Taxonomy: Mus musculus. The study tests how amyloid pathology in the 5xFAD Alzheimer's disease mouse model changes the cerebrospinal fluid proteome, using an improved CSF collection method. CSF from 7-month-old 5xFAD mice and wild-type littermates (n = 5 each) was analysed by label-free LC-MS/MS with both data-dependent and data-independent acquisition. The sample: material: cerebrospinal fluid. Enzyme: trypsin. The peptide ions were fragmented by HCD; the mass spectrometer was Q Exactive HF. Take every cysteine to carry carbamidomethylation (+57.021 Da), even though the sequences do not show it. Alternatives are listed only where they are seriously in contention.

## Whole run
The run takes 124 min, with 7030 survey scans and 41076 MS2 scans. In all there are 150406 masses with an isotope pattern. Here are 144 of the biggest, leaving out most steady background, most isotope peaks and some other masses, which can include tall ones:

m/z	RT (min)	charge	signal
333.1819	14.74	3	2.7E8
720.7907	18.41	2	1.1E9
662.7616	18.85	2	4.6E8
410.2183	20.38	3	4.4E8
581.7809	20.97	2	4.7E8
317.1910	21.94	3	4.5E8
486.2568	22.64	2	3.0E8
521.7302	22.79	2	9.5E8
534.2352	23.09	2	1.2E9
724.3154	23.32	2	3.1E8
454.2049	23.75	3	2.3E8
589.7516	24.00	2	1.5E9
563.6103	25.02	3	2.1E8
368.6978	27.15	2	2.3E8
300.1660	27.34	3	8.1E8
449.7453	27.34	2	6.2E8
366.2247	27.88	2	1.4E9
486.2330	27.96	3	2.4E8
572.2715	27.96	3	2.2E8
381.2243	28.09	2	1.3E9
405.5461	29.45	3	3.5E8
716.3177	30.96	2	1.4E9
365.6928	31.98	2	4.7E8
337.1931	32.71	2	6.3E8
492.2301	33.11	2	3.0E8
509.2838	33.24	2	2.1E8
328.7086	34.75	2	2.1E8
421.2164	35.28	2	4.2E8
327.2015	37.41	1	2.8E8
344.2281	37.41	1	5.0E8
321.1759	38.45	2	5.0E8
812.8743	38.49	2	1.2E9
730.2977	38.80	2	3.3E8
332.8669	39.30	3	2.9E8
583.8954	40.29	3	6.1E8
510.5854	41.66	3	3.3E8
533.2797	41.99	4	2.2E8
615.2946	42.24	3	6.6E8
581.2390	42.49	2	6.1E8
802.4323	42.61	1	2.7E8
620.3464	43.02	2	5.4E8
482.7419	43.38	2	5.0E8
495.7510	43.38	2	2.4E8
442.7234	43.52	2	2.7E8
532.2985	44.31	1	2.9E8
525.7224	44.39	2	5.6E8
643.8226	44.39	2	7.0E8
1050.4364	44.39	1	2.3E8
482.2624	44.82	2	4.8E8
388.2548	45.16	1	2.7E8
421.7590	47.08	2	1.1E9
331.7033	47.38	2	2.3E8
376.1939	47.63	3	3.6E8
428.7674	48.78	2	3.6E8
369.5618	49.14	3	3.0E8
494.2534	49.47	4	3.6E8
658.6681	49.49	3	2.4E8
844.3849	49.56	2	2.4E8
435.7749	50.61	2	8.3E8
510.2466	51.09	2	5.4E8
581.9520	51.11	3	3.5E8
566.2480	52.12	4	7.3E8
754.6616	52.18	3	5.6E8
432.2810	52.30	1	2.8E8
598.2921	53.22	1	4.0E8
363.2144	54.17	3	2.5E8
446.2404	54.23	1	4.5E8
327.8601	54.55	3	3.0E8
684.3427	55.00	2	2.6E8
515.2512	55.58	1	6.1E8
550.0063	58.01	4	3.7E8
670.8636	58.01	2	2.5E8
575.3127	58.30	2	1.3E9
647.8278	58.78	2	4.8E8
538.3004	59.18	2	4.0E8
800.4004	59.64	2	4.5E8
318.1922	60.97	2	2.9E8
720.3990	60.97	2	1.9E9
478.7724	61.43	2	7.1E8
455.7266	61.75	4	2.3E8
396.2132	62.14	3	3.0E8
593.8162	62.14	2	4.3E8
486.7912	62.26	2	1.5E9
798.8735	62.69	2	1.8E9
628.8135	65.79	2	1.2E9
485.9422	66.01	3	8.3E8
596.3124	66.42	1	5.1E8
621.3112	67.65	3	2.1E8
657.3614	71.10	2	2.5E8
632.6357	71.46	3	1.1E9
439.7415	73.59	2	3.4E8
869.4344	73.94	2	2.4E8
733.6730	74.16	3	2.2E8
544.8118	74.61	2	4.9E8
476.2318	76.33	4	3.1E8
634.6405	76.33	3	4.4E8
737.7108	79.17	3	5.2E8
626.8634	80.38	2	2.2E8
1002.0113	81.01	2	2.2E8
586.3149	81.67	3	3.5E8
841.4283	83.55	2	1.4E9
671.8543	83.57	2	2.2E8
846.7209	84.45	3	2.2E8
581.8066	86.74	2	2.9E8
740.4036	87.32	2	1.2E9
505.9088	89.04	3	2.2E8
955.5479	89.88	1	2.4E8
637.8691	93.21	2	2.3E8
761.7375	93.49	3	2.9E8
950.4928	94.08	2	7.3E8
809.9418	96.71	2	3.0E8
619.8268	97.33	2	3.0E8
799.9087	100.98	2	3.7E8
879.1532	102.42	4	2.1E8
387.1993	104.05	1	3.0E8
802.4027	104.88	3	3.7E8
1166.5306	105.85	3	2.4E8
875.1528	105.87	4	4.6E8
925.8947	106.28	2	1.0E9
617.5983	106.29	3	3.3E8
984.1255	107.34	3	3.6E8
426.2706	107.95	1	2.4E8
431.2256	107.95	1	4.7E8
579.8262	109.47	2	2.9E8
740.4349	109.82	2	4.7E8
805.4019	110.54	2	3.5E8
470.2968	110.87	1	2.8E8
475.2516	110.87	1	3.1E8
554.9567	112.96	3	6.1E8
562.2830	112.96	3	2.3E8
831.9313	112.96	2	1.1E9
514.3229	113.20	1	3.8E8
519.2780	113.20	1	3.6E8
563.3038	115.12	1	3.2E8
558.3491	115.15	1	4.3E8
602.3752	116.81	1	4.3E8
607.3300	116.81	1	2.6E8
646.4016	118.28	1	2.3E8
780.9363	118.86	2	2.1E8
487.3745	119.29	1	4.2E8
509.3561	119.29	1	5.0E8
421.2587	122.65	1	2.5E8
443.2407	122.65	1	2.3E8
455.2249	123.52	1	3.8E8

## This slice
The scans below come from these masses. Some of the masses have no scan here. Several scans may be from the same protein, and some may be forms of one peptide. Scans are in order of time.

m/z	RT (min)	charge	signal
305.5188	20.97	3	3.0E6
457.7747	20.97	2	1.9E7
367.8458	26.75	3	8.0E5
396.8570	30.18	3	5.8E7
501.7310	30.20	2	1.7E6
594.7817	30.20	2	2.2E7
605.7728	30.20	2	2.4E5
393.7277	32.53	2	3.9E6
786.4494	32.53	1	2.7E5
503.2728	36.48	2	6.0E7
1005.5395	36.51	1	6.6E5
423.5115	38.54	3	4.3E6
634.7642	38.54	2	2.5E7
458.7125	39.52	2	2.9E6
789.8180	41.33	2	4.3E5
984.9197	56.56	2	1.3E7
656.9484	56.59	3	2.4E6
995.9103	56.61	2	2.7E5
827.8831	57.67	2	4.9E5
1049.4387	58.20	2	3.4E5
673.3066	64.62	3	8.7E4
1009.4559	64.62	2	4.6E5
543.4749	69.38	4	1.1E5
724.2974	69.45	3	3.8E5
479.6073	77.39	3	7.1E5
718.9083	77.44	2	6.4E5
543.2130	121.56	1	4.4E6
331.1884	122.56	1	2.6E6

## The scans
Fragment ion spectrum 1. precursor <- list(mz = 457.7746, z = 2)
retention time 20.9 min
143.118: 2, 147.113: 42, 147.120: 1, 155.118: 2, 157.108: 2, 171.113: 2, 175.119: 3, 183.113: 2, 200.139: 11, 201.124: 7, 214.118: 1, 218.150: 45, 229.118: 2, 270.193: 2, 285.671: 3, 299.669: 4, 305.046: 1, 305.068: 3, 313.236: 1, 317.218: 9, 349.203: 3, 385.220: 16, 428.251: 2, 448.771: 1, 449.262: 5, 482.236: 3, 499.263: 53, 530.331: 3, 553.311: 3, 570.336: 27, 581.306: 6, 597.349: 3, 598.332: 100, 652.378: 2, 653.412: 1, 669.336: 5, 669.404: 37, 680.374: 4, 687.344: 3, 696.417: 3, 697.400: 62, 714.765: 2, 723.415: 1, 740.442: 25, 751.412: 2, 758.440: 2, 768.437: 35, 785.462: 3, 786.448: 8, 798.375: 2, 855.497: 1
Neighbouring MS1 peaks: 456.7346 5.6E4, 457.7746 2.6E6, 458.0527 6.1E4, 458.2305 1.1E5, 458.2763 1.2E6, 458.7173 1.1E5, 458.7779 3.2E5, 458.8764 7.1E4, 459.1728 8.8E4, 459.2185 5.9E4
Call: RLDNVVAK
ID confidence: confident, 99%
Also possible: none close
Source protein: Neuroendocrine protein 7B2 (Scg5, P12961)
Peak assignments:
143.118: 2 VA-CO internal, 147.113: 42 y1, 147.120: 1 ?, 155.118: 2 ?, 157.108: 2 ?, 171.113: 2 VA internal, 175.119: 3 ?, 183.113: 2 ?, 200.139: 11 y2-H2O, 201.124: 7 y2-NH3, 214.118: 1 NV internal, 218.150: 45 y2, 229.118: 2 LD internal, 270.193: 2 b2, 285.671: 3 ?, 299.669: 4 b5++, 305.046: 1 ?, 305.068: 3 ?, 313.236: 1 ?, 317.218: 9 y3, 349.203: 3 b6++, 385.220: 16 b3, 428.251: 2 ?, 448.771: 1 p-H2O++, 449.262: 5 p-NH3++, 482.236: 3 b4-NH3, 499.263: 53 b4, 530.331: 3 y5, 553.311: 3 ?, 570.336: 27 a5, 581.306: 6 b5-NH3, 597.349: 3 ?, 598.332: 100 b5, 652.378: 2 ?, 653.412: 1 ?, 669.336: 5 ?, 669.404: 37 a6, 680.374: 4 b6-NH3, 687.344: 3 ?, 696.417: 3 ?, 697.400: 62 b6, 714.765: 2 ?, 723.415: 1 ?, 740.442: 25 a7, 751.412: 2 b7-NH3, 758.440: 2 y7, 768.437: 35 b7, 785.462: 3 ?, 786.448: 8 ?, 798.375: 2 ?, 855.497: 1 ?

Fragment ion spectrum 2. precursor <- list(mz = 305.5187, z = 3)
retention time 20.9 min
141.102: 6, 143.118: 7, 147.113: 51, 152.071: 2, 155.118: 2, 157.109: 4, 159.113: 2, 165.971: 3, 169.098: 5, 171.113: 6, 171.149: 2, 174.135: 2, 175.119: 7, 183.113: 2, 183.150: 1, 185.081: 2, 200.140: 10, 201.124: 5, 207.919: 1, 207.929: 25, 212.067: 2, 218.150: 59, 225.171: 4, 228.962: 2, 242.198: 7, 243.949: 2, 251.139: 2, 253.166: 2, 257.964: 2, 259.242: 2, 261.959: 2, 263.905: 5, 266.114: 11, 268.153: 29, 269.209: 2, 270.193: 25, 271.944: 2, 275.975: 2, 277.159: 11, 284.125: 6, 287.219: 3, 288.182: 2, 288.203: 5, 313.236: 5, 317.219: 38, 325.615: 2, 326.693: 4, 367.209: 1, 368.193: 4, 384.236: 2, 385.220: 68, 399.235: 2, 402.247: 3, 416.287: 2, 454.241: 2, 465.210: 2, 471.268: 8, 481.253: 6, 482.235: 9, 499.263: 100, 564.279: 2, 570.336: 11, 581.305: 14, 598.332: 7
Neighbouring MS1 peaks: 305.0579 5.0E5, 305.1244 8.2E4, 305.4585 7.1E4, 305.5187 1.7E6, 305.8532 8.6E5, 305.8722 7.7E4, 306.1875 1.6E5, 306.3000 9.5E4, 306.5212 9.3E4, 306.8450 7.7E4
The same neutral mass as scan 1, in a different charge state and at about the same time. Shared peaks include that scan's b2, b3, b4, b5, y1, y2 and y3.
Call: RLDNVVAK
ID confidence: confident, 99%
Also possible: none close
Source protein: Neuroendocrine protein 7B2 (Scg5, P12961)
Peak assignments:
141.102: 6 ?, 143.118: 7 VA-CO internal, 147.113: 51 y1, 152.071: 2 ?, 155.118: 2 ?, 157.109: 4 ?, 159.113: 2 y3++, 165.971: 3 ?, 169.098: 5 ?, 171.113: 6 VA internal, 171.149: 2 ?, 174.135: 2 ?, 175.119: 7 ?, 183.113: 2 ?, 183.150: 1 ?, 185.081: 2 ?, 200.140: 10 y2-H2O, 201.124: 5 y2-NH3, 207.919: 1 ?, 207.929: 25 ?, 212.067: 2 ?, 218.150: 59 y2, 225.171: 4 ?, 228.962: 2 ?, 242.198: 7 a2, 243.949: 2 ?, 251.139: 2 ?, 253.166: 2 b2-NH3, 257.964: 2 ?, 259.242: 2 ?, 261.959: 2 ?, 263.905: 5 ?, 266.114: 11 ?, 268.153: 29 ?, 269.209: 2 ?, 270.193: 25 b2, 271.944: 2 ?, 275.975: 2 ?, 277.159: 11 ?, 284.125: 6 ?, 287.219: 3 ?, 288.182: 2 ?, 288.203: 5 ?, 313.236: 5 ?, 317.219: 38 y3, 325.615: 2 ?, 326.693: 4 ?, 367.209: 1 b3-H2O, 368.193: 4 b3-NH3, 384.236: 2 ?, 385.220: 68 b3, 399.235: 2 ?, 402.247: 3 ?, 416.287: 2 y4, 454.241: 2 ?, 465.210: 2 ?, 471.268: 8 a4, 481.253: 6 b4-H2O, 482.235: 9 b4-NH3, 499.263: 100 b4, 564.279: 2 ?, 570.336: 11 a5, 581.305: 14 b5-NH3, 598.332: 7 b5

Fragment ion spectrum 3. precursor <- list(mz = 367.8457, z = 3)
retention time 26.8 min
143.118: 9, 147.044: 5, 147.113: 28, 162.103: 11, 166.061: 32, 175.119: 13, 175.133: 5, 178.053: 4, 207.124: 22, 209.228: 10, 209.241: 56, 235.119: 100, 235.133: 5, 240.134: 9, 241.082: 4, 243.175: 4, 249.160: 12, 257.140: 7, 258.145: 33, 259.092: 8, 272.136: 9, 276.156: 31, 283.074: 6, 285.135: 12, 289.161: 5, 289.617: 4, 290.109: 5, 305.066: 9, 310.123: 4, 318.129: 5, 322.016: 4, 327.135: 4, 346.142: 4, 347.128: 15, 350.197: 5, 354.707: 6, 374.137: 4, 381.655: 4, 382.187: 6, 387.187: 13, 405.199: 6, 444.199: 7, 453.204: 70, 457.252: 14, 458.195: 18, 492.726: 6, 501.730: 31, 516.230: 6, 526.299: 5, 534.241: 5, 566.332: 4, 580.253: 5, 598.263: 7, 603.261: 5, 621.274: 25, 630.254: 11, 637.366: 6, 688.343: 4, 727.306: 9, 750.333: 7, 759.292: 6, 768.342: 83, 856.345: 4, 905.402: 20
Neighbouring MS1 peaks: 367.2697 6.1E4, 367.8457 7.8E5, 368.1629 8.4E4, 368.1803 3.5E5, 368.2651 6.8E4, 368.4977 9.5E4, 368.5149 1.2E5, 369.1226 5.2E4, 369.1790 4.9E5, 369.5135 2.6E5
Call: VPHFSEEEK
ID confidence: confident, 99%
Also possible: none close
Source protein: Neuroendocrine protein 7B2 (Scg5, P12961)
Peak assignments:
143.118: 9 ?, 147.044: 5 ?, 147.113: 28 y1, 162.103: 11 ?, 166.061: 32 ?, 175.119: 13 ?, 175.133: 5 ?, 178.053: 4 ?, 207.124: 22 PH-CO internal, 209.228: 10 ?, 209.241: 56 ?, 235.119: 100 PH internal, 235.133: 5 ?, 240.134: 9 ?, 241.082: 4 EE-H2O internal, 243.175: 4 ?, 249.160: 12 ?, 257.140: 7 HF-CO internal, 258.145: 33 y2-H2O, 259.092: 8 EE internal, 272.136: 9 ?, 276.156: 31 y2, 283.074: 6 ?, 285.135: 12 HF internal, 289.161: 5 ?, 289.617: 4 ?, 290.109: 5 ?, 305.066: 9 ?, 310.123: 4 ?, 318.129: 5 ?, 322.016: 4 ?, 327.135: 4 ?, 346.142: 4 ?, 347.128: 15 ?, 350.197: 5 ?, 354.707: 6 ?, 374.137: 4 ?, 381.655: 4 ?, 382.187: 6 PHF internal, 387.187: 13 y3-H2O, 405.199: 6 y3, 444.199: 7 y7-H2O++, 453.204: 70 y7++, 457.252: 14 ?, 458.195: 18 ?, 492.726: 6 y8-H2O++, 501.730: 31 y8++, 516.230: 6 y4-H2O, 526.299: 5 ?, 534.241: 5 y4, 566.332: 4 ?, 580.253: 5 ?, 598.263: 7 PHFSE internal, 603.261: 5 y5-H2O, 621.274: 25 y5, 630.254: 11 ?, 637.366: 6 ?, 688.343: 4 ?, 727.306: 9 PHFSEE internal, 750.333: 7 y6-H2O, 759.292: 6 ?, 768.342: 83 y6, 856.345: 4 ?, 905.402: 20 y7

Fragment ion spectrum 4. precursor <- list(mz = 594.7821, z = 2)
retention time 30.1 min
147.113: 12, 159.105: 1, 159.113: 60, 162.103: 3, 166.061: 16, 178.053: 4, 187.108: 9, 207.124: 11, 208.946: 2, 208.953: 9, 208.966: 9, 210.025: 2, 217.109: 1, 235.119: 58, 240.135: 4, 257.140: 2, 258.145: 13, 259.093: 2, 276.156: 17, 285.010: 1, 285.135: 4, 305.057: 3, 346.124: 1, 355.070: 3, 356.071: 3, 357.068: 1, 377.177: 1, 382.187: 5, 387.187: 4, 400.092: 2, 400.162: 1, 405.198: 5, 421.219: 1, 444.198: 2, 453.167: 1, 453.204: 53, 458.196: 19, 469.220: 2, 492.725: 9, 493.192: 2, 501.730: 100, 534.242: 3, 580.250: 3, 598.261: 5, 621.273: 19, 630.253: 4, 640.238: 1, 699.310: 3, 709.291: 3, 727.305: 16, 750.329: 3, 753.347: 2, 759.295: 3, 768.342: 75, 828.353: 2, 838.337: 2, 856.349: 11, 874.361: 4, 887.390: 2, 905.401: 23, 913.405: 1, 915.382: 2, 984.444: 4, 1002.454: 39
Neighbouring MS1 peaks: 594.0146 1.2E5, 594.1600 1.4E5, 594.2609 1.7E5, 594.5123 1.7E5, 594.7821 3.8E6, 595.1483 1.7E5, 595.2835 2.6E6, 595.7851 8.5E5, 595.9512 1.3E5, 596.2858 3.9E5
Compared with scan 3, the neutral mass is about 87.03 Da heavier. Recurring here: scan 3's y2, y3, y4, y5, y6, y7, y7++ and y8++.
Call: SVPHFSEEEK
ID confidence: confident, 99%
Also possible: none close
Source protein: Neuroendocrine protein 7B2 (Scg5, P12961)
Peak assignments:
147.113: 12 y1, 159.105: 1 ?, 159.113: 60 a2, 162.103: 3 ?, 166.061: 16 ?, 178.053: 4 ?, 187.108: 9 b2, 207.124: 11 PH-CO internal, 208.946: 2 ?, 208.953: 9 ?, 208.966: 9 ?, 210.025: 2 ?, 217.109: 1 ?, 235.119: 58 PH internal, 240.135: 4 ?, 257.140: 2 HF-CO internal, 258.145: 13 y2-H2O, 259.093: 2 EE internal, 276.156: 17 y2, 285.010: 1 ?, 285.135: 4 HF internal, 305.057: 3 ?, 346.124: 1 SEE internal, 355.070: 3 ?, 356.071: 3 ?, 357.068: 1 ?, 377.177: 1 ?, 382.187: 5 PHF internal, 387.187: 4 y3-H2O, 400.092: 2 ?, 400.162: 1 ?, 405.198: 5 y3, 421.219: 1 b4, 444.198: 2 y7-H2O++, 453.167: 1 ?, 453.204: 53 y7++, 458.196: 19 ?, 469.220: 2 PHFS internal, 492.725: 9 y8-H2O++, 493.192: 2 FSEE internal, 501.730: 100 y8++, 534.242: 3 y4, 580.250: 3 ?, 598.261: 5 PHFSE internal, 621.273: 19 y5, 630.253: 4 ?, 640.238: 1 ?, 699.310: 3 ?, 709.291: 3 ?, 727.305: 16 PHFSEE internal, 750.329: 3 y6-H2O, 753.347: 2 ?, 759.295: 3 ?, 768.342: 75 y6, 828.353: 2 ?, 838.337: 2 ?, 856.349: 11 ?, 874.361: 4 ?, 887.390: 2 y7-H2O, 905.401: 23 y7, 913.405: 1 b8, 915.382: 2 ?, 984.444: 4 y8-H2O, 1002.454: 39 y8

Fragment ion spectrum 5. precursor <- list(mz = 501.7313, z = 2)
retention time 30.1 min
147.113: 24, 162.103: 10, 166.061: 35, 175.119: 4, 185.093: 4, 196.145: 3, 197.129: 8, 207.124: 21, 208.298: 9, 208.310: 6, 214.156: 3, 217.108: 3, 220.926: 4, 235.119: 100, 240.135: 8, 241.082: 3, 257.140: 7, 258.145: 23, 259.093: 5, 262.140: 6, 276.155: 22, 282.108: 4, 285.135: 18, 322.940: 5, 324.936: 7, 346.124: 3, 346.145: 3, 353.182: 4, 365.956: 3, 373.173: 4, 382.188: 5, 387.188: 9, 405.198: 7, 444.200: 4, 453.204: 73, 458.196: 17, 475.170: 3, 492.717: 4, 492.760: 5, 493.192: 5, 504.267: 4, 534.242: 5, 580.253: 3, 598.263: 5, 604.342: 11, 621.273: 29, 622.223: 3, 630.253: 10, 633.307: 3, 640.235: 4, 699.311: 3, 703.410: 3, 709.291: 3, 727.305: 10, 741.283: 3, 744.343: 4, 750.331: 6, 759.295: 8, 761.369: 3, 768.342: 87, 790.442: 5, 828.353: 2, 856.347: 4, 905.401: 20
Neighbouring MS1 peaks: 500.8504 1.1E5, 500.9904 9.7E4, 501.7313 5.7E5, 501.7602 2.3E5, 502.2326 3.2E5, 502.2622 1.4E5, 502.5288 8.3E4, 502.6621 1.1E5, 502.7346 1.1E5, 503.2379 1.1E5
Relative to scan 3, the neutral mass is about 99.07 Da lighter. Recurring here: that scan's y1, y2, y3, y4, y5, y6, y7 and y7++.
Call: PHFSEEEK
ID confidence: confident, 99%
Also possible: none close
Source protein: Neuroendocrine protein 7B2 (Scg5, P12961)
Peak assignments:
147.113: 24 y1, 162.103: 10 ?, 166.061: 35 ?, 175.119: 4 ?, 185.093: 4 ?, 196.145: 3 ?, 197.129: 8 ?, 207.124: 21 a2, 208.298: 9 ?, 208.310: 6 ?, 214.156: 3 ?, 217.108: 3 b2-H2O, 220.926: 4 ?, 235.119: 100 b2, 240.135: 8 ?, 241.082: 3 EE-H2O internal, 257.140: 7 HF-CO internal, 258.145: 23 y2-H2O, 259.093: 5 EE internal, 262.140: 6 ?, 276.155: 22 y2, 282.108: 4 ?, 285.135: 18 HF internal, 322.940: 5 ?, 324.936: 7 ?, 346.124: 3 SEE internal, 346.145: 3 ?, 353.182: 4 ?, 365.956: 3 ?, 373.173: 4 ?, 382.188: 5 b3, 387.188: 9 y3-H2O, 405.198: 7 y3, 444.200: 4 y7-H2O++, 453.204: 73 y7++, 458.196: 17 ?, 475.170: 3 SEEE internal, 492.717: 4 ?, 492.760: 5 ?, 493.192: 5 FSEE internal, 504.267: 4 ?, 534.242: 5 y4, 580.253: 3 b5-H2O, 598.263: 5 b5, 604.342: 11 ?, 621.273: 29 y5, 622.223: 3 ?, 630.253: 10 ?, 633.307: 3 ?, 640.235: 4 ?, 699.311: 3 a6, 703.410: 3 ?, 709.291: 3 b6-H2O, 727.305: 10 b6, 741.283: 3 ?, 744.343: 4 ?, 750.331: 6 y6-H2O, 759.295: 8 ?, 761.369: 3 ?, 768.342: 87 y6, 790.442: 5 ?, 828.353: 2 a7, 856.347: 4 b7, 905.401: 20 y7

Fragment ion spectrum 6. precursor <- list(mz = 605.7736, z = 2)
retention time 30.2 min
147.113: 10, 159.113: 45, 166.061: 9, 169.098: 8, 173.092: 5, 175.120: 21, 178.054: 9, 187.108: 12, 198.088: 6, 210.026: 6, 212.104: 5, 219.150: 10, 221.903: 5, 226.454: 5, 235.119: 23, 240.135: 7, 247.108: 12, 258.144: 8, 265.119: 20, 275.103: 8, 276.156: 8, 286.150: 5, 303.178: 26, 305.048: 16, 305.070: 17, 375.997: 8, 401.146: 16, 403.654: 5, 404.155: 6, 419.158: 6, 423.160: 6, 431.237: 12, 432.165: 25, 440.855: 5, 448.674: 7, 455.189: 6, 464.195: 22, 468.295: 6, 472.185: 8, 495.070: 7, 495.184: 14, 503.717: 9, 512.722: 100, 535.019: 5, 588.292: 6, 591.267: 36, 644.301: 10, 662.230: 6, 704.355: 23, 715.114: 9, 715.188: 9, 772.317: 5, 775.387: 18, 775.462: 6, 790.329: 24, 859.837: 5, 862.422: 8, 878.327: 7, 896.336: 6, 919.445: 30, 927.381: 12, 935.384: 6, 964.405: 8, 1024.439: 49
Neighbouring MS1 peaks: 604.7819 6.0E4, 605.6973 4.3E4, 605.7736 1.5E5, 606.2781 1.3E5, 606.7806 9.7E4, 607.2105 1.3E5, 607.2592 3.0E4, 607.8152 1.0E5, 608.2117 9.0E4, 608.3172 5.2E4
Relative to scan 4, this peptide measures about 21.98 Da heavier. Recurring here: that scan's b2, y1 and y2. Moved by the same mass, divided by the ion's charge: that scan's b8 to 935.384, y6 to 790.329, y7 to 927.381, y7++ to 464.195, y8 to 1024.439.
Call: SVPHFSEEEK with a sodium ion in place of a proton (+21.982 Da); the site is not settled
ID confidence: probable, 90%
Also possible: none close
Source protein: Neuroendocrine protein 7B2 (Scg5, P12961)
Peak assignments:
147.113: 10 y1, 159.113: 45 a2, 166.061: 9 ?, 169.098: 8 b2-H2O, 173.092: 5 ?, 175.120: 21 ?, 178.054: 9 ?, 187.108: 12 b2, 198.088: 6 ?, 210.026: 6 ?, 212.104: 5 ?, 219.150: 10 ?, 221.903: 5 ?, 226.454: 5 ?, 235.119: 23 ?, 240.135: 7 ?, 247.108: 12 ?, 258.144: 8 y2-H2O, 265.119: 20 ?, 275.103: 8 ?, 276.156: 8 y2, 286.150: 5 ?, 303.178: 26 ?, 305.048: 16 ?, 305.070: 17 ?, 375.997: 8 ?, 401.146: 16 ?, 403.654: 5 ?, 404.155: 6 ?, 419.158: 6 ?, 423.160: 6 ?, 431.237: 12 ?, 432.165: 25 ?, 440.855: 5 ?, 448.674: 7 ?, 455.189: 6 y7-H2O++, 464.195: 22 y7++, 468.295: 6 ?, 472.185: 8 ?, 495.070: 7 ?, 495.184: 14 ?, 503.717: 9 y8-H2O++, 512.722: 100 y8++, 535.019: 5 ?, 588.292: 6 ?, 591.267: 36 ?, 644.301: 10 ?, 662.230: 6 ?, 704.355: 23 ?, 715.114: 9 ?, 715.188: 9 ?, 772.317: 5 y6-H2O, 775.387: 18 ?, 775.462: 6 ?, 790.329: 24 y6, 859.837: 5 ?, 862.422: 8 ?, 878.327: 7 ?, 896.336: 6 ?, 919.445: 30 ?, 927.381: 12 y7, 935.384: 6 b8, 964.405: 8 ?, 1024.439: 49 y8

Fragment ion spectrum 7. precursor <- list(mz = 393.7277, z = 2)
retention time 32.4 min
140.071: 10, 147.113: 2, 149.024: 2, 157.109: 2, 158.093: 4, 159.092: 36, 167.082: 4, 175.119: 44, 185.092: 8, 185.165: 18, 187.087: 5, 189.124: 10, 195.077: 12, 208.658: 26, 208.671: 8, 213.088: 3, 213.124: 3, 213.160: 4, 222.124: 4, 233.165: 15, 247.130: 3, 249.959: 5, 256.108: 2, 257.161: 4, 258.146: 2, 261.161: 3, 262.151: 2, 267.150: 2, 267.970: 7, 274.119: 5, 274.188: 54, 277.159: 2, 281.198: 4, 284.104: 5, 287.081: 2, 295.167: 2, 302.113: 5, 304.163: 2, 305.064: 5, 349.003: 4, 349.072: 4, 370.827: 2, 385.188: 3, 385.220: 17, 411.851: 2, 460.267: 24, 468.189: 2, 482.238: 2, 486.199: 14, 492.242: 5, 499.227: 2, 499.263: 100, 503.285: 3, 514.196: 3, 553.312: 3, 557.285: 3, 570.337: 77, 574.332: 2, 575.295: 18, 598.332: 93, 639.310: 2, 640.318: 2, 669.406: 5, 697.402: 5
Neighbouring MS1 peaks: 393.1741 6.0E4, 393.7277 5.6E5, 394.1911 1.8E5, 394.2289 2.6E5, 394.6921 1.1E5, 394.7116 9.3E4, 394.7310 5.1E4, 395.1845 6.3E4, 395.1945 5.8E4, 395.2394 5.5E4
Relative to scan 2, the neutral mass is about 128.09 Da lighter. The peaks in common include scan 2's b3, b4 and b5. Shifted by that mass: that scan's y3 to 189.124 (y2 here).
Call: RLDNVVA
ID confidence: probable, 85%
Also possible: none close
Source protein: Neuroendocrine protein 7B2 (Scg5, P12961)
Peak assignments:
140.071: 10 ?, 147.113: 2 ?, 149.024: 2 ?, 157.109: 2 ?, 158.093: 4 ?, 159.092: 36 ?, 167.082: 4 ?, 175.119: 44 ?, 185.092: 8 ?, 185.165: 18 ?, 187.087: 5 ?, 189.124: 10 y2, 195.077: 12 ?, 208.658: 26 ?, 208.671: 8 ?, 213.088: 3 ?, 213.124: 3 ?, 213.160: 4 ?, 222.124: 4 ?, 233.165: 15 ?, 247.130: 3 ?, 249.959: 5 ?, 256.108: 2 ?, 257.161: 4 ?, 258.146: 2 ?, 261.161: 3 ?, 262.151: 2 ?, 267.150: 2 ?, 267.970: 7 ?, 274.119: 5 ?, 274.188: 54 ?, 277.159: 2 ?, 281.198: 4 ?, 284.104: 5 ?, 287.081: 2 ?, 295.167: 2 ?, 302.113: 5 ?, 304.163: 2 ?, 305.064: 5 ?, 349.003: 4 ?, 349.072: 4 ?, 370.827: 2 ?, 385.188: 3 ?, 385.220: 17 b3, 411.851: 2 ?, 460.267: 24 ?, 468.189: 2 ?, 482.238: 2 b4-NH3, 486.199: 14 ?, 492.242: 5 ?, 499.227: 2 ?, 499.263: 100 b4, 503.285: 3 ?, 514.196: 3 ?, 553.312: 3 ?, 557.285: 3 ?, 570.337: 77 a5, 574.332: 2 ?, 575.295: 18 ?, 598.332: 93 b5, 639.310: 2 ?, 640.318: 2 ?, 669.406: 5 a6, 697.402: 5 b6

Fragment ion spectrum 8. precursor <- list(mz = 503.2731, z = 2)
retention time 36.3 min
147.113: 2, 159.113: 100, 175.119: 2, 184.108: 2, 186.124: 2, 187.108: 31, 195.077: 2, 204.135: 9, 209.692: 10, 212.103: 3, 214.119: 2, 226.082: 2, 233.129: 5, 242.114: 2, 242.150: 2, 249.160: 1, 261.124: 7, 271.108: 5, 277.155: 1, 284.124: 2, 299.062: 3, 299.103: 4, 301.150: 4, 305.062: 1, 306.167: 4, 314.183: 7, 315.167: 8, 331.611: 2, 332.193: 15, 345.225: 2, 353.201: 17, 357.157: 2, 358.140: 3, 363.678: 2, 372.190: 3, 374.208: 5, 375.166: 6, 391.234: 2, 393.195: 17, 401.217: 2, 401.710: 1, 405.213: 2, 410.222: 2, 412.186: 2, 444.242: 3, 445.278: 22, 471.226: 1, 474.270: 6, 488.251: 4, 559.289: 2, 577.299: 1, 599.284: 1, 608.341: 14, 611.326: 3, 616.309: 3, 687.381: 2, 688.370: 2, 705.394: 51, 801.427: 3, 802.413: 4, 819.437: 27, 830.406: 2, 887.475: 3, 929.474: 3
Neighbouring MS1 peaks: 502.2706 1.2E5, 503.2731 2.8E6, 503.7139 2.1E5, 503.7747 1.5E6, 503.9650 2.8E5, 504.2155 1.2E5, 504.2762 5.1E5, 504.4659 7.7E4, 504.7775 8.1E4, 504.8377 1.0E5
Call: SVNPYLQGK
ID confidence: confident, 99%
Also possible: none close
Source protein: Neuroendocrine protein 7B2 (Scg5, P12961)
Peak assignments:
147.113: 2 y1, 159.113: 100 a2, 175.119: 2 ?, 184.108: 2 NP-CO internal, 186.124: 2 y2-H2O, 187.108: 31 b2, 195.077: 2 ?, 204.135: 9 y2, 209.692: 10 ?, 212.103: 3 NP internal, 214.119: 2 VN internal, 226.082: 2 ?, 233.129: 5 PY-CO internal, 242.114: 2 ?, 242.150: 2 LQ internal, 249.160: 1 YL-CO internal, 261.124: 7 PY internal, 271.108: 5 ?, 277.155: 1 YL internal, 284.124: 2 b3-NH3, 299.062: 3 ?, 299.103: 4 ?, 301.150: 4 b3, 305.062: 1 ?, 306.167: 4 ?, 314.183: 7 y3-H2O, 315.167: 8 y3-NH3, 331.611: 2 ?, 332.193: 15 y3, 345.225: 2 ?, 353.201: 17 y6++, 357.157: 2 ?, 358.140: 3 ?, 363.678: 2 ?, 372.190: 3 ?, 374.208: 5 PYL internal, 375.166: 6 NPY internal, 391.234: 2 ?, 393.195: 17 ?, 401.217: 2 ?, 401.710: 1 y7-NH3++, 405.213: 2 YLQ internal, 410.222: 2 y7++, 412.186: 2 ?, 444.242: 3 ?, 445.278: 22 y4, 471.226: 1 ?, 474.270: 6 ?, 488.251: 4 NPYL internal, 559.289: 2 PYLQG internal, 577.299: 1 ?, 599.284: 1 ?, 608.341: 14 y5, 611.326: 3 ?, 616.309: 3 ?, 687.381: 2 ?, 688.370: 2 y6-NH3, 705.394: 51 y6, 801.427: 3 ?, 802.413: 4 b7, 819.437: 27 y7, 830.406: 2 ?, 887.475: 3 ?, 929.474: 3 ?

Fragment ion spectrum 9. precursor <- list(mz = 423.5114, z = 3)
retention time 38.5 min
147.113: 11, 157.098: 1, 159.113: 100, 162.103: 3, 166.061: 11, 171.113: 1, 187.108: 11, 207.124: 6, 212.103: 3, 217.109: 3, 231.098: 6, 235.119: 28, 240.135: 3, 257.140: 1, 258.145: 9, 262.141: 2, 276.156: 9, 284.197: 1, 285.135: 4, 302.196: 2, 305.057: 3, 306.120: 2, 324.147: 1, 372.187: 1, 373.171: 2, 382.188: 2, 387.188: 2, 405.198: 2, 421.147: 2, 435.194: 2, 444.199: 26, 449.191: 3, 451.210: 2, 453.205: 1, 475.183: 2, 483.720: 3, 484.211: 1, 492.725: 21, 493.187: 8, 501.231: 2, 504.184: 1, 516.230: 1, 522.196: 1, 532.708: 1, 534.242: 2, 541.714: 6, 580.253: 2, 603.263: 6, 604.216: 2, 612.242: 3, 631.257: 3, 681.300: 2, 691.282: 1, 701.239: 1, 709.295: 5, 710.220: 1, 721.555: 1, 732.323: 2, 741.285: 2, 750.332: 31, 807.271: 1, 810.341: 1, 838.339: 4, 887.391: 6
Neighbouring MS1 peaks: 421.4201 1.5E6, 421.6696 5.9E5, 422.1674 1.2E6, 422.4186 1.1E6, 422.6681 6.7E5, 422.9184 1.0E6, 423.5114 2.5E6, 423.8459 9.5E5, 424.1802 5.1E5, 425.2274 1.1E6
Against scan 4, the neutral mass is about 79.96 Da heavier. Shared peaks include that scan's b2, y1, y2, y3 and y4. Shifted by that mass, divided by the ion's charge: that scan's y5 to 701.239, y7++ to 493.187, y8++ to 541.714.
Call: SVPHFS[Phospho]EEEK
ID confidence: confident, 99%
Also possible: none close
Source protein: Neuroendocrine protein 7B2 (Scg5, P12961)
Peak assignments:
147.113: 11 y1, 157.098: 1 ?, 159.113: 100 a2, 162.103: 3 ?, 166.061: 11 ?, 171.113: 1 ?, 187.108: 11 b2, 207.124: 6 PH-CO internal, 212.103: 3 ?, 217.109: 3 ?, 231.098: 6 ?, 235.119: 28 PH internal, 240.135: 3 ?, 257.140: 1 HF-CO internal, 258.145: 9 y2-H2O, 262.141: 2 ?, 276.156: 9 y2, 284.197: 1 ?, 285.135: 4 HF internal, 302.196: 2 ?, 305.057: 3 ?, 306.120: 2 ?, 324.147: 1 ?, 372.187: 1 ?, 373.171: 2 ?, 382.188: 2 PHF internal, 387.188: 2 y3-H2O, 405.198: 2 y3, 421.147: 2 ?, 435.194: 2 ?, 444.199: 26 y7-H3PO4++, 449.191: 3 ?, 451.210: 2 ?, 453.205: 1 ?, 475.183: 2 ?, 483.720: 3 ?, 484.211: 1 ?, 492.725: 21 y8-H3PO4++, 493.187: 8 y7++, 501.231: 2 ?, 504.184: 1 ?, 516.230: 1 y4-H2O, 522.196: 1 ?, 532.708: 1 y8-H2O++, 534.242: 2 y4, 541.714: 6 y8++, 580.253: 2 ?, 603.263: 6 y5-H3PO4, 604.216: 2 ?, 612.242: 3 ?, 631.257: 3 ?, 681.300: 2 ?, 691.282: 1 ?, 701.239: 1 y5, 709.295: 5 ?, 710.220: 1 ?, 721.555: 1 ?, 732.323: 2 ?, 741.285: 2 ?, 750.332: 31 y6-H3PO4, 807.271: 1 PHFS[Phospho]EE internal, 810.341: 1 ?, 838.339: 4 ?, 887.391: 6 y7-H3PO4

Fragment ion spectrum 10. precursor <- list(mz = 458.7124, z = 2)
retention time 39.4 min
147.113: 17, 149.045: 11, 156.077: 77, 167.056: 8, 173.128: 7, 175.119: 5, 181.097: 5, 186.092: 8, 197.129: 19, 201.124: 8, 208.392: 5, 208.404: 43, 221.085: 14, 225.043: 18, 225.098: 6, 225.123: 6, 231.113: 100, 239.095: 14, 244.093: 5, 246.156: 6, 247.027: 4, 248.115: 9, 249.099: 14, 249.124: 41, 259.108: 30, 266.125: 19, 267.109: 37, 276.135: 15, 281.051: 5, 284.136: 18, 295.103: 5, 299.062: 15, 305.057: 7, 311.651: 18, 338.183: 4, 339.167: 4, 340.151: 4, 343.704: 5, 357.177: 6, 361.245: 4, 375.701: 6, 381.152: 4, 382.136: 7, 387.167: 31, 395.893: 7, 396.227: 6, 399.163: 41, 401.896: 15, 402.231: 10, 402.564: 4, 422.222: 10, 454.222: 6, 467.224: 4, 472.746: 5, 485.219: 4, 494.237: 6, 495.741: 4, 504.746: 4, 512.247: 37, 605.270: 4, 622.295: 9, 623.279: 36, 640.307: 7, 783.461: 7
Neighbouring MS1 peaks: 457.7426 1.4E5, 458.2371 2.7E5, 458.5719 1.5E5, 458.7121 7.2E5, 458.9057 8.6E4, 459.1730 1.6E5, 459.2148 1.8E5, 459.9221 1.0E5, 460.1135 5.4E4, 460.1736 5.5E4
Call: EFQLDQH
ID confidence: confident, 99%
Also possible: none close
Source protein: Neuroendocrine protein 7B2 (Scg5, P12961)
Peak assignments:
147.113: 17 ?, 149.045: 11 ?, 156.077: 77 y1, 167.056: 8 ?, 173.128: 7 ?, 175.119: 5 ?, 181.097: 5 ?, 186.092: 8 ?, 197.129: 19 ?, 201.124: 8 ?, 208.392: 5 ?, 208.404: 43 ?, 221.085: 14 ?, 225.043: 18 ?, 225.098: 6 ?, 225.123: 6 ?, 231.113: 100 ?, 239.095: 14 ?, 244.093: 5 DQ internal, 246.156: 6 ?, 247.027: 4 ?, 248.115: 9 y4-NH3++, 249.099: 14 ?, 249.124: 41 a2, 259.108: 30 b2-H2O, 266.125: 19 y2-H2O, 267.109: 37 y2-NH3, 276.135: 15 FQ internal, 281.051: 5 ?, 284.136: 18 y2, 295.103: 5 ?, 299.062: 15 ?, 305.057: 7 ?, 311.651: 18 y5-H2O++, 338.183: 4 ?, 339.167: 4 ?, 340.151: 4 ?, 343.704: 5 ?, 357.177: 6 QLD internal, 361.245: 4 ?, 375.701: 6 ?, 381.152: 4 y3-H2O, 382.136: 7 y3-NH3, 387.167: 31 b3-H2O, 395.893: 7 ?, 396.227: 6 ?, 399.163: 41 y3, 401.896: 15 ?, 402.231: 10 ?, 402.564: 4 ?, 422.222: 10 ?, 454.222: 6 ?, 467.224: 4 ?, 472.746: 5 ?, 485.219: 4 ?, 494.237: 6 y4-H2O, 495.741: 4 ?, 504.746: 4 ?, 512.247: 37 y4, 605.270: 4 ?, 622.295: 9 y5-H2O, 623.279: 36 y5-NH3, 640.307: 7 y5, 783.461: 7 ?

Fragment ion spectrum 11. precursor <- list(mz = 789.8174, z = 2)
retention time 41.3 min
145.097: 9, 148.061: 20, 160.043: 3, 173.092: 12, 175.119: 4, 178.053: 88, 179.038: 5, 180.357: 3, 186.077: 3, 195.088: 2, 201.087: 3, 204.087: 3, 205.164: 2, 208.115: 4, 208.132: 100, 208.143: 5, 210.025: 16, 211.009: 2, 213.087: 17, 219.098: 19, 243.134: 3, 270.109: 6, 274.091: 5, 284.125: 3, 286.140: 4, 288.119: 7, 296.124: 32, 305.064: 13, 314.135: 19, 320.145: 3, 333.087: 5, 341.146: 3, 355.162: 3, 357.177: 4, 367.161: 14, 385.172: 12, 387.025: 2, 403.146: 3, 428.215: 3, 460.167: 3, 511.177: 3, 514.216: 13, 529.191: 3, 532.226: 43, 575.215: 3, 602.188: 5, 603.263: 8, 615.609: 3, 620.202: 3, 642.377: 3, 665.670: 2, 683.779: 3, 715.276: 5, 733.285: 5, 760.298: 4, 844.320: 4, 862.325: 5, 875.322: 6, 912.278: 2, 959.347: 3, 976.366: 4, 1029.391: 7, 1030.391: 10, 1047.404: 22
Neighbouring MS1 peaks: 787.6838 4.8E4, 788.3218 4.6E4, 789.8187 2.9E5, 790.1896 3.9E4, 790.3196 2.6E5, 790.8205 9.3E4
Call: TADDGCLENAPDTAE
ID confidence: confident, 99%
Also possible: none close
Source protein: Neuroendocrine protein 7B2 (Scg5, P12961)
Peak assignments:
145.097: 9 a2, 148.061: 20 y1, 160.043: 3 ?, 173.092: 12 b2, 175.119: 4 ?, 178.053: 88 ?, 179.038: 5 ?, 180.357: 3 ?, 186.077: 3 ?, 195.088: 2 ?, 201.087: 3 y2-H2O, 204.087: 3 ?, 205.164: 2 ?, 208.115: 4 ?, 208.132: 100 ?, 208.143: 5 ?, 210.025: 16 ?, 211.009: 2 ?, 213.087: 17 ?, 219.098: 19 y2, 243.134: 3 ?, 270.109: 6 b3-H2O, 274.091: 5 ?, 284.125: 3 APD internal, 286.140: 4 ?, 288.119: 7 b3, 296.124: 32 PDT-H2O internal, 305.064: 13 ?, 314.135: 19 PDT internal, 320.145: 3 y3, 333.087: 5 DGC internal, 341.146: 3 ?, 355.162: 3 ?, 357.177: 4 LEN internal, 367.161: 14 ?, 385.172: 12 APDT internal, 387.025: 2 ?, 403.146: 3 b4, 428.215: 3 LENA internal, 460.167: 3 b5, 511.177: 3 ?, 514.216: 13 y5-H2O, 529.191: 3 ?, 532.226: 43 y5, 575.215: 3 ?, 602.188: 5 b6-H2O, 603.263: 8 y6, 615.609: 3 ?, 620.202: 3 b6, 642.377: 3 ?, 665.670: 2 ?, 683.779: 3 ?, 715.276: 5 b7-H2O, 733.285: 5 b7, 760.298: 4 ?, 844.320: 4 b8-H2O, 862.325: 5 b8, 875.322: 6 ?, 912.278: 2 ?, 959.347: 3 b9-NH3, 976.366: 4 b9, 1029.391: 7 b10-H2O, 1030.391: 10 ?, 1047.404: 22 b10

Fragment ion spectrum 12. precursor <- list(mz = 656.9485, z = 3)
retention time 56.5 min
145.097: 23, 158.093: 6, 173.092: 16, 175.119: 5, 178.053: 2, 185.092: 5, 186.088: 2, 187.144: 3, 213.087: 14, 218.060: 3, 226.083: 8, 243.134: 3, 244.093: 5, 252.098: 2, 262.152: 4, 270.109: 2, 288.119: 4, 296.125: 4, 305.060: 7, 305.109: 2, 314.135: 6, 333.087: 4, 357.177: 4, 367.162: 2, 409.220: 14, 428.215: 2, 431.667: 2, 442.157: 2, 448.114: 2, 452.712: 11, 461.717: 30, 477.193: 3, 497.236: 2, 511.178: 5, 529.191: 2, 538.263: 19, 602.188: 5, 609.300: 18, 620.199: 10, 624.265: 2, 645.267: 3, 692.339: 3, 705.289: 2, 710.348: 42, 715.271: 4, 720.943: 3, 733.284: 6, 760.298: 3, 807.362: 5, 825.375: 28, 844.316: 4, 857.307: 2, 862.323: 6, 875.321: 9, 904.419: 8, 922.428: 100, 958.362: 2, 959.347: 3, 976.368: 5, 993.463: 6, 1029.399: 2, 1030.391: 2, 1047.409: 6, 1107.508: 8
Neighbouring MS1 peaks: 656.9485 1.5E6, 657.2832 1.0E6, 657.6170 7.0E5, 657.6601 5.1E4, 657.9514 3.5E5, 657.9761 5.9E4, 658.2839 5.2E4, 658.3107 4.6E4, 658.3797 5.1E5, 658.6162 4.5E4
Relative to scan 11, the neutral mass is about 390.20 Da heavier. Shared peaks include scan 11's b2, b3, b6, b7, b8, b9 and b10. Shifted by that mass: scan 11's y1 to 538.263 (y4 here), y2 to 609.300 (y5 here), y3 to 710.348 (y6 here), y5 to 922.428 (y8 here), y6 to 993.463 (y9 here).
Call: TADDGCLENAPDTAEFSR
ID confidence: confident, 99%
Also possible: none close
Source protein: Neuroendocrine protein 7B2 (Scg5, P12961)
Peak assignments:
145.097: 23 a2, 158.093: 6 y1-NH3, 173.092: 16 b2, 175.119: 5 y1, 178.053: 2 ?, 185.092: 5 PD-CO internal, 186.088: 2 NA internal, 187.144: 3 ?, 213.087: 14 PD internal, 218.060: 3 GC internal, 226.083: 8 EN-H2O internal, 243.134: 3 LE internal, 244.093: 5 EN internal, 252.098: 2 ?, 262.152: 4 y2, 270.109: 2 b3-H2O, 288.119: 4 b3, 296.125: 4 PDT-H2O internal, 305.060: 7 ?, 305.109: 2 ?, 314.135: 6 PDT internal, 333.087: 4 DGC internal, 357.177: 4 LEN internal, 367.162: 2 ?, 409.220: 14 y3, 428.215: 2 LENA internal, 431.667: 2 ?, 442.157: 2 b5-H2O, 448.114: 2 DDGC internal, 452.712: 11 y8-H2O++, 461.717: 30 y8++, 477.193: 3 ?, 497.236: 2 y9++, 511.178: 5 ?, 529.191: 2 ?, 538.263: 19 y4, 602.188: 5 b6-H2O, 609.300: 18 y5, 620.199: 10 b6, 624.265: 2 ?, 645.267: 3 ?, 692.339: 3 y6-H2O, 705.289: 2 a7, 710.348: 42 y6, 715.271: 4 b7-H2O, 720.943: 3 ?, 733.284: 6 b7, 760.298: 3 ?, 807.362: 5 y7-H2O, 825.375: 28 y7, 844.316: 4 b8-H2O, 857.307: 2 ?, 862.323: 6 b8, 875.321: 9 ?, 904.419: 8 y8-H2O, 922.428: 100 y8, 958.362: 2 b9-H2O, 959.347: 3 b9-NH3, 976.368: 5 b9, 993.463: 6 y9, 1029.399: 2 b10-H2O, 1030.391: 2 ?, 1047.409: 6 b10, 1107.508: 8 y10

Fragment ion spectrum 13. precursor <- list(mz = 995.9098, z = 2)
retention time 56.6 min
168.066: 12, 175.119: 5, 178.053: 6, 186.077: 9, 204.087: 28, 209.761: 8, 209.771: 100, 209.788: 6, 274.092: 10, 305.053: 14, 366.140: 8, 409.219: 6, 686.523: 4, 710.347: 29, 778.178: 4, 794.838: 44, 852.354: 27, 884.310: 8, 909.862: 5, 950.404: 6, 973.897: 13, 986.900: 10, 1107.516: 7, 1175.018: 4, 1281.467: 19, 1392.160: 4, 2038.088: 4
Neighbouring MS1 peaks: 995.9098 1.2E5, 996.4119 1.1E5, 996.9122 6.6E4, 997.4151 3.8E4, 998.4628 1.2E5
Call: no peptide assigned

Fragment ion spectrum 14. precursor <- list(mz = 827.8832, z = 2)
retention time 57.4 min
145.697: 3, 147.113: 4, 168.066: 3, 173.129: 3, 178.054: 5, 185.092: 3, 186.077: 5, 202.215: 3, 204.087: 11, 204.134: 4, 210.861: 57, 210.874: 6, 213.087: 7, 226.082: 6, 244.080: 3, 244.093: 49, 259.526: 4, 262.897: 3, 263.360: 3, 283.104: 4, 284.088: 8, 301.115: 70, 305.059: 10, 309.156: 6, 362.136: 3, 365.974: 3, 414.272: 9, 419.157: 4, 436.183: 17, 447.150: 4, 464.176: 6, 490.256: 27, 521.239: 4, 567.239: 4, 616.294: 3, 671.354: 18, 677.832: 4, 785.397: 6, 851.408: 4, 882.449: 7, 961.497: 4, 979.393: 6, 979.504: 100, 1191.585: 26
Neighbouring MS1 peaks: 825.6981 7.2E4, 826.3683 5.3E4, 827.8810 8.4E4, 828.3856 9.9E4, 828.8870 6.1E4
Call: DQGYPDPPNPCPLGK
ID confidence: confident, 99%
Also possible: none close
Source protein: Neuroendocrine protein 7B2 (Scg5, P12961)
Peak assignments:
145.697: 3 ?, 147.113: 4 y1, 168.066: 3 ?, 173.129: 3 ?, 178.054: 5 ?, 185.092: 3 PD-CO internal, 186.077: 5 ?, 202.215: 3 ?, 204.087: 11 ?, 204.134: 4 y2, 210.861: 57 ?, 210.874: 6 ?, 213.087: 7 PD internal, 226.082: 6 b2-H2O, 244.080: 3 ?, 244.093: 49 b2, 259.526: 4 ?, 262.897: 3 ?, 263.360: 3 ?, 283.104: 4 b3-H2O, 284.088: 8 b3-NH3, 301.115: 70 b3, 305.059: 10 ?, 309.156: 6 PPN internal, 362.136: 3 ?, 365.974: 3 ?, 414.272: 9 y4, 419.157: 4 ?, 436.183: 17 a4, 447.150: 4 b4-NH3, 464.176: 6 b4, 490.256: 27 y9++, 521.239: 4 PDPPN internal, 567.239: 4 ?, 616.294: 3 ?, 671.354: 18 y6, 677.832: 4 y12++, 785.397: 6 y7, 851.408: 4 ?, 882.449: 7 y8, 961.497: 4 ?, 979.393: 6 ?, 979.504: 100 y9, 1191.585: 26 y11

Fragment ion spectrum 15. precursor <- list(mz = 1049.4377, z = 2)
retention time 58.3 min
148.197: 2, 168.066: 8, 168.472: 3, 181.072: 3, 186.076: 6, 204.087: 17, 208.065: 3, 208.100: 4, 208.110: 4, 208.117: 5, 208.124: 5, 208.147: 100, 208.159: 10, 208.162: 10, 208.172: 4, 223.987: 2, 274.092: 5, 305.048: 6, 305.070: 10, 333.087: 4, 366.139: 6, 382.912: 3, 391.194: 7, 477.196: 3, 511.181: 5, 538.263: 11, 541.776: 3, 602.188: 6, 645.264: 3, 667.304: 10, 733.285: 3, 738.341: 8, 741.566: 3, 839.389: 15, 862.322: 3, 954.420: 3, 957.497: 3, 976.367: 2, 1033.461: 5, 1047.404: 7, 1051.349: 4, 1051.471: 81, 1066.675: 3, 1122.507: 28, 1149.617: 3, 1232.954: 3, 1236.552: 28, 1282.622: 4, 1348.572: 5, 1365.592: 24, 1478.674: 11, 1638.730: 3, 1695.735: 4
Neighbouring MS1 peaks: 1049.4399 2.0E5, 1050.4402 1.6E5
Against scan 12, the neutral mass is about 129.04 Da heavier. The peaks in common include scan 12's b7, b8, b9 and b10. Moved by the same mass: that scan's y2 to 391.194 (y3 here), y3 to 538.263 (y4 here), y4 to 667.304 (y5 here), y5 to 738.341 (y6 here), y6 to 839.389 (y7 here).
Call: TADDGCLENAPDTAEFSRE
ID confidence: confident, 99%
Also possible: none close
Source protein: Neuroendocrine protein 7B2 (Scg5, P12961)
Peak assignments:
148.197: 2 ?, 168.066: 8 ?, 168.472: 3 ?, 181.072: 3 ?, 186.076: 6 ?, 204.087: 17 ?, 208.065: 3 ?, 208.100: 4 ?, 208.110: 4 ?, 208.117: 5 ?, 208.124: 5 ?, 208.147: 100 ?, 208.159: 10 ?, 208.162: 10 ?, 208.172: 4 ?, 223.987: 2 ?, 274.092: 5 ?, 305.048: 6 ?, 305.070: 10 ?, 333.087: 4 DGC internal, 366.139: 6 ?, 382.912: 3 ?, 391.194: 7 y3, 477.196: 3 ?, 511.181: 5 ?, 538.263: 11 y4, 541.776: 3 ?, 602.188: 6 b6-H2O, 645.264: 3 ?, 667.304: 10 y5, 733.285: 3 b7, 738.341: 8 y6, 741.566: 3 ?, 839.389: 15 y7, 862.322: 3 b8, 954.420: 3 y8, 957.497: 3 ?, 976.367: 2 b9, 1033.461: 5 y9-H2O, 1047.404: 7 b10, 1051.349: 4 ?, 1051.471: 81 y9, 1066.675: 3 ?, 1122.507: 28 y10, 1149.617: 3 ?, 1232.954: 3 ?, 1236.552: 28 y11, 1282.622: 4 ?, 1348.572: 5 y12-NH3, 1365.592: 24 y12, 1478.674: 11 y13, 1638.730: 3 ?, 1695.735: 4 y15

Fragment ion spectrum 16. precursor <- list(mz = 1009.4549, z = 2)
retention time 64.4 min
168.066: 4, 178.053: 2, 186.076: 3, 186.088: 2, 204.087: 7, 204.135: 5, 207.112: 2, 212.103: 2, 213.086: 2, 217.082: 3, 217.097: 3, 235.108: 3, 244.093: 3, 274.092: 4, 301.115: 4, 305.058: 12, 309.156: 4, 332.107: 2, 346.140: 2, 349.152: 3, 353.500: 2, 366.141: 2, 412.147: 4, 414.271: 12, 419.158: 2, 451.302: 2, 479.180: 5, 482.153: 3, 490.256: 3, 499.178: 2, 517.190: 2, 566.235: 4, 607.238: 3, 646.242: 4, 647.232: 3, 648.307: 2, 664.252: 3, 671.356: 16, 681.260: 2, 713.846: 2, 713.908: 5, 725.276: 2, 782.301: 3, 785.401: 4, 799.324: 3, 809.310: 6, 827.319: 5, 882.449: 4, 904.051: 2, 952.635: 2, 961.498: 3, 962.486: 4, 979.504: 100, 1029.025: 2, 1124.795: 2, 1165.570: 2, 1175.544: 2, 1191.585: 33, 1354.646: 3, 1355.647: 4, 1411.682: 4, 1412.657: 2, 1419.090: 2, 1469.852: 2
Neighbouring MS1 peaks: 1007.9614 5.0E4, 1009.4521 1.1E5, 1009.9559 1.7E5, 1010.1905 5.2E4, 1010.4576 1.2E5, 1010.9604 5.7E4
Compared with scan 14, the neutral mass is about 363.14 Da heavier. The peaks in common include that scan's y2, y4, y6, y7, y8, y9, y9++ and y11. Moved by the same mass: scan 14's b2 to 607.238 (b5 here), b3 to 664.252 (b6 here), b4 to 827.319 (b7 here).
Call: FSEDQGYPDPPNPCPLGK
ID confidence: confident, 99%
Also possible: none close
Source protein: Neuroendocrine protein 7B2 (Scg5, P12961)
Peak assignments:
168.066: 4 ?, 178.053: 2 ?, 186.076: 3 ?, 186.088: 2 QG internal, 204.087: 7 ?, 204.135: 5 y2, 207.112: 2 a2, 212.103: 2 PN internal, 213.086: 2 PD internal, 217.082: 3 SE internal, 217.097: 3 b2-H2O, 235.108: 3 b2, 244.093: 3 DQ internal, 274.092: 4 ?, 301.115: 4 DQG internal, 305.058: 12 ?, 309.156: 4 PPN internal, 332.107: 2 SED internal, 346.140: 2 b3-H2O, 349.152: 3 QGY internal, 353.500: 2 ?, 366.141: 2 ?, 412.147: 4 ?, 414.271: 12 y4, 419.158: 2 ?, 451.302: 2 ?, 479.180: 5 b4, 482.153: 3 ?, 490.256: 3 y9++, 499.178: 2 ?, 517.190: 2 ?, 566.235: 4 ?, 607.238: 3 b5, 646.242: 4 b6-H2O, 647.232: 3 b6-NH3, 648.307: 2 ?, 664.252: 3 b6, 671.356: 16 y6, 681.260: 2 ?, 713.846: 2 ?, 713.908: 5 ?, 725.276: 2 ?, 782.301: 3 ?, 785.401: 4 y7, 799.324: 3 a7, 809.310: 6 b7-H2O, 827.319: 5 b7, 882.449: 4 y8, 904.051: 2 ?, 952.635: 2 ?, 961.498: 3 ?, 962.486: 4 y9-NH3, 979.504: 100 y9, 1029.025: 2 ?, 1124.795: 2 ?, 1165.570: 2 ?, 1175.544: 2 ?, 1191.585: 33 y11, 1354.646: 3 y12, 1355.647: 4 y12 13C, 1411.682: 4 y13, 1412.657: 2 ?, 1419.090: 2 ?, 1469.852: 2 ?

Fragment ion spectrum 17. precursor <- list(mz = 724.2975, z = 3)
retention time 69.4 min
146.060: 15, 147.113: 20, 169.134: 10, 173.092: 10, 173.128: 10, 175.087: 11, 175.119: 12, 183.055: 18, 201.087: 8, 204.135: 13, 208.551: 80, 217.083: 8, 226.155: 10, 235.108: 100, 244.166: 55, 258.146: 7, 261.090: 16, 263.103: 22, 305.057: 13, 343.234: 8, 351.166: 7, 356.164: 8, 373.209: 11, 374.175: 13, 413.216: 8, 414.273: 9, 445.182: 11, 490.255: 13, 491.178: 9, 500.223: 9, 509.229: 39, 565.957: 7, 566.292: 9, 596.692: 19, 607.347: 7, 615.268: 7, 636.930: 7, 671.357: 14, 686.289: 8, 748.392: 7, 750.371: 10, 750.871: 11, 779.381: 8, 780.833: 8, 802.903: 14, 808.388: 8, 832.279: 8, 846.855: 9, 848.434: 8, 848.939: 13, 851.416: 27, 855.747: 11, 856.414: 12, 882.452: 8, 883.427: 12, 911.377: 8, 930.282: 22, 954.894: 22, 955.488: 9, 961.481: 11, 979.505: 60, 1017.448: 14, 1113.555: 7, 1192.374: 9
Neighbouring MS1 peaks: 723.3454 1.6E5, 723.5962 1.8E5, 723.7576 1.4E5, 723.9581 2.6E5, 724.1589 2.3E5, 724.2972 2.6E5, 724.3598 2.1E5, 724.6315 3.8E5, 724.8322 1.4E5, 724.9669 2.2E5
Compared with scan 16, this peptide measures about 152.98 Da heavier. Shared peaks include that scan's y2, y4, y6, y8, y9 and y9++.
Call: DFSEDQGYPDPPNPCPLGK with a calcium ion in place of two protons (+37.947 Da) (unlocalised)
ID confidence: probable, 90%
Also possible: none close
Source protein: Neuroendocrine protein 7B2 (Scg5, P12961)
Peak assignments:
146.060: 15 ?, 147.113: 20 y1, 169.134: 10 ?, 173.092: 10 ?, 173.128: 10 ?, 175.087: 11 ?, 175.119: 12 ?, 183.055: 18 ?, 201.087: 8 ?, 204.135: 13 y2, 208.551: 80 ?, 217.083: 8 ?, 226.155: 10 ?, 235.108: 100 a2, 244.166: 55 ?, 258.146: 7 ?, 261.090: 16 ?, 263.103: 22 b2, 305.057: 13 ?, 343.234: 8 ?, 351.166: 7 ?, 356.164: 8 ?, 373.209: 11 ?, 374.175: 13 ?, 413.216: 8 ?, 414.273: 9 y4, 445.182: 11 ?, 490.255: 13 y9++, 491.178: 9 ?, 500.223: 9 ?, 509.229: 39 ?, 565.957: 7 ?, 566.292: 9 ?, 596.692: 19 ?, 607.347: 7 ?, 615.268: 7 y11++, 636.930: 7 y17+++, 671.357: 14 y6, 686.289: 8 ?, 748.392: 7 ?, 750.371: 10 ?, 750.871: 11 ?, 779.381: 8 ?, 780.833: 8 y14-NH3++, 802.903: 14 ?, 808.388: 8 ?, 832.279: 8 ?, 846.855: 9 y15++, 848.434: 8 ?, 848.939: 13 ?, 851.416: 27 ?, 855.747: 11 ?, 856.414: 12 ?, 882.452: 8 y8, 883.427: 12 ?, 911.377: 8 y16++, 930.282: 22 ?, 954.894: 22 y17++, 955.488: 9 ?, 961.481: 11 ?, 979.505: 60 y9, 1017.448: 14 ?, 1113.555: 7 ?, 1192.374: 9 b10

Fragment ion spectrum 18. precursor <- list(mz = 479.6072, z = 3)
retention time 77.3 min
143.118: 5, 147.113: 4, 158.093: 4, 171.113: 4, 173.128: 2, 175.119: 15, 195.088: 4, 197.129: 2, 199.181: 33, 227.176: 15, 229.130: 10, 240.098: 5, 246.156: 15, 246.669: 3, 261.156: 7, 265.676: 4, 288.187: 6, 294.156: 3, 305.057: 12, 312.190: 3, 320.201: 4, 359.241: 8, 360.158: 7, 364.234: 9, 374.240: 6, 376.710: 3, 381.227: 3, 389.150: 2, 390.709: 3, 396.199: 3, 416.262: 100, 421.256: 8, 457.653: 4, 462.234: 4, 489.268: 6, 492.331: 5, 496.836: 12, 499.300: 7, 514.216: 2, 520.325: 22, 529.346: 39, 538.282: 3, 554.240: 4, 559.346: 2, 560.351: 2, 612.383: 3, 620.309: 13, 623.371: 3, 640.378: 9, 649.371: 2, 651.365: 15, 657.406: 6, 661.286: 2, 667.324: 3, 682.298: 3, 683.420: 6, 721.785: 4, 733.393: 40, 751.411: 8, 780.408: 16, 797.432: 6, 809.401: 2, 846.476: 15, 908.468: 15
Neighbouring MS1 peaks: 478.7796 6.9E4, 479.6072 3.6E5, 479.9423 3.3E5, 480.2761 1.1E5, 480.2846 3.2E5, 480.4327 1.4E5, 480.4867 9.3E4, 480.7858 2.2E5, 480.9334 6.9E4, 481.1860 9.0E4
Call: LLHGVMEQLGIAR
ID confidence: confident, 99%
Also possible: none close
Source protein: Neuroendocrine protein 7B2 (Scg5, P12961)
Peak assignments:
143.118: 5 LG-CO internal, 147.113: 4 ?, 158.093: 4 y1-NH3, 171.113: 4 LG internal, 173.128: 2 ?, 175.119: 15 y1, 195.088: 4 HG internal, 197.129: 2 ?, 199.181: 33 a2, 227.176: 15 b2, 229.130: 10 y2-NH3, 240.098: 5 ?, 246.156: 15 y2, 246.669: 3 ?, 261.156: 7 ?, 265.676: 4 ?, 288.187: 6 ?, 294.156: 3 HGV internal, 305.057: 12 ?, 312.190: 3 ?, 320.201: 4 ?, 359.241: 8 y3, 360.158: 7 VME internal, 364.234: 9 b3, 374.240: 6 ?, 376.710: 3 ?, 381.227: 3 ?, 389.150: 2 MEQ internal, 390.709: 3 b7++, 396.199: 3 ?, 416.262: 100 y4, 421.256: 8 b4, 457.653: 4 ?, 462.234: 4 ?, 489.268: 6 ?, 492.331: 5 a5, 496.836: 12 ?, 499.300: 7 ?, 514.216: 2 ?, 520.325: 22 b5, 529.346: 39 y5, 538.282: 3 ?, 554.240: 4 ?, 559.346: 2 ?, 560.351: 2 ?, 612.383: 3 ?, 620.309: 13 ?, 623.371: 3 a6, 640.378: 9 y6-NH3, 649.371: 2 ?, 651.365: 15 b6, 657.406: 6 y6, 661.286: 2 ?, 667.324: 3 ?, 682.298: 3 ?, 683.420: 6 ?, 721.785: 4 ?, 733.393: 40 ?, 751.411: 8 ?, 780.408: 16 b7, 797.432: 6 ?, 809.401: 2 ?, 846.476: 15 ?, 908.468: 15 b8

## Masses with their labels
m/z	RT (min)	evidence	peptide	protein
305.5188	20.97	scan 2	RLDNVVAK	Scg5
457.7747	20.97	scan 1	RLDNVVAK	Scg5
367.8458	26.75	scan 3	VPHFSEEEK	Scg5
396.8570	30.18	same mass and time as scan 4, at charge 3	SVPHFSEEEK	Scg5
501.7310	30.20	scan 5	PHFSEEEK	Scg5
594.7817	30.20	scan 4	SVPHFSEEEK	Scg5
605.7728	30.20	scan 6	SVPHFSEEEK with a sodium ion in place of a proton (+21.982 Da) (unlocalised)	Scg5
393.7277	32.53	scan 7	RLDNVVA	Scg5
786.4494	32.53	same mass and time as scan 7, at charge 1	RLDNVVA	Scg5
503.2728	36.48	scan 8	SVNPYLQGK	Scg5
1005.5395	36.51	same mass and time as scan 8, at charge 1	SVNPYLQGK	Scg5
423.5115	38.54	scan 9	SVPHFS[Phospho]EEEK	Scg5
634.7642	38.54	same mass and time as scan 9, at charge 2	SVPHFS[Phospho]EEEK	Scg5
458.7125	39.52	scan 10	EFQLDQH	Scg5
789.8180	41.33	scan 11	TADDGCLENAPDTAE	Scg5
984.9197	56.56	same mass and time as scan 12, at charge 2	TADDGCLENAPDTAEFSR	Scg5
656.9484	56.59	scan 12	TADDGCLENAPDTAEFSR	Scg5
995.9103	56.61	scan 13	no label	-
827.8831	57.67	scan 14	DQGYPDPPNPCPLGK	Scg5
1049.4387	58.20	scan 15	TADDGCLENAPDTAEFSRE	Scg5
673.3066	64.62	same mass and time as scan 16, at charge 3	FSEDQGYPDPPNPCPLGK	Scg5
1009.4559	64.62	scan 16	FSEDQGYPDPPNPCPLGK	Scg5
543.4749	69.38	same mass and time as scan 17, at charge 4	DFSEDQGYPDPPNPCPLGK plus a calcium ion in place of two protons (+37.947 Da), site not determined	Scg5
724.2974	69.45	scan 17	DFSEDQGYPDPPNPCPLGK + a calcium ion in place of two protons (+37.947 Da) (site open)	Scg5
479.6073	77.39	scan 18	LLHGVMEQLGIAR	Scg5
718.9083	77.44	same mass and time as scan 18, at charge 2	LLHGVMEQLGIAR	Scg5
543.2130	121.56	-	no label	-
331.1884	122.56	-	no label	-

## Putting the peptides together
- Scans 1, 2, 3, 4, 5, 6, 7, 8, 9, 10, 11, 12, 14, 15, 16, 17 and 18: 14 peptides of Neuroendocrine protein 7B2 (Scg5, P12961). These scans cover residues 43-55, 106-149, 182-198 and 200-209 of its 212 residues.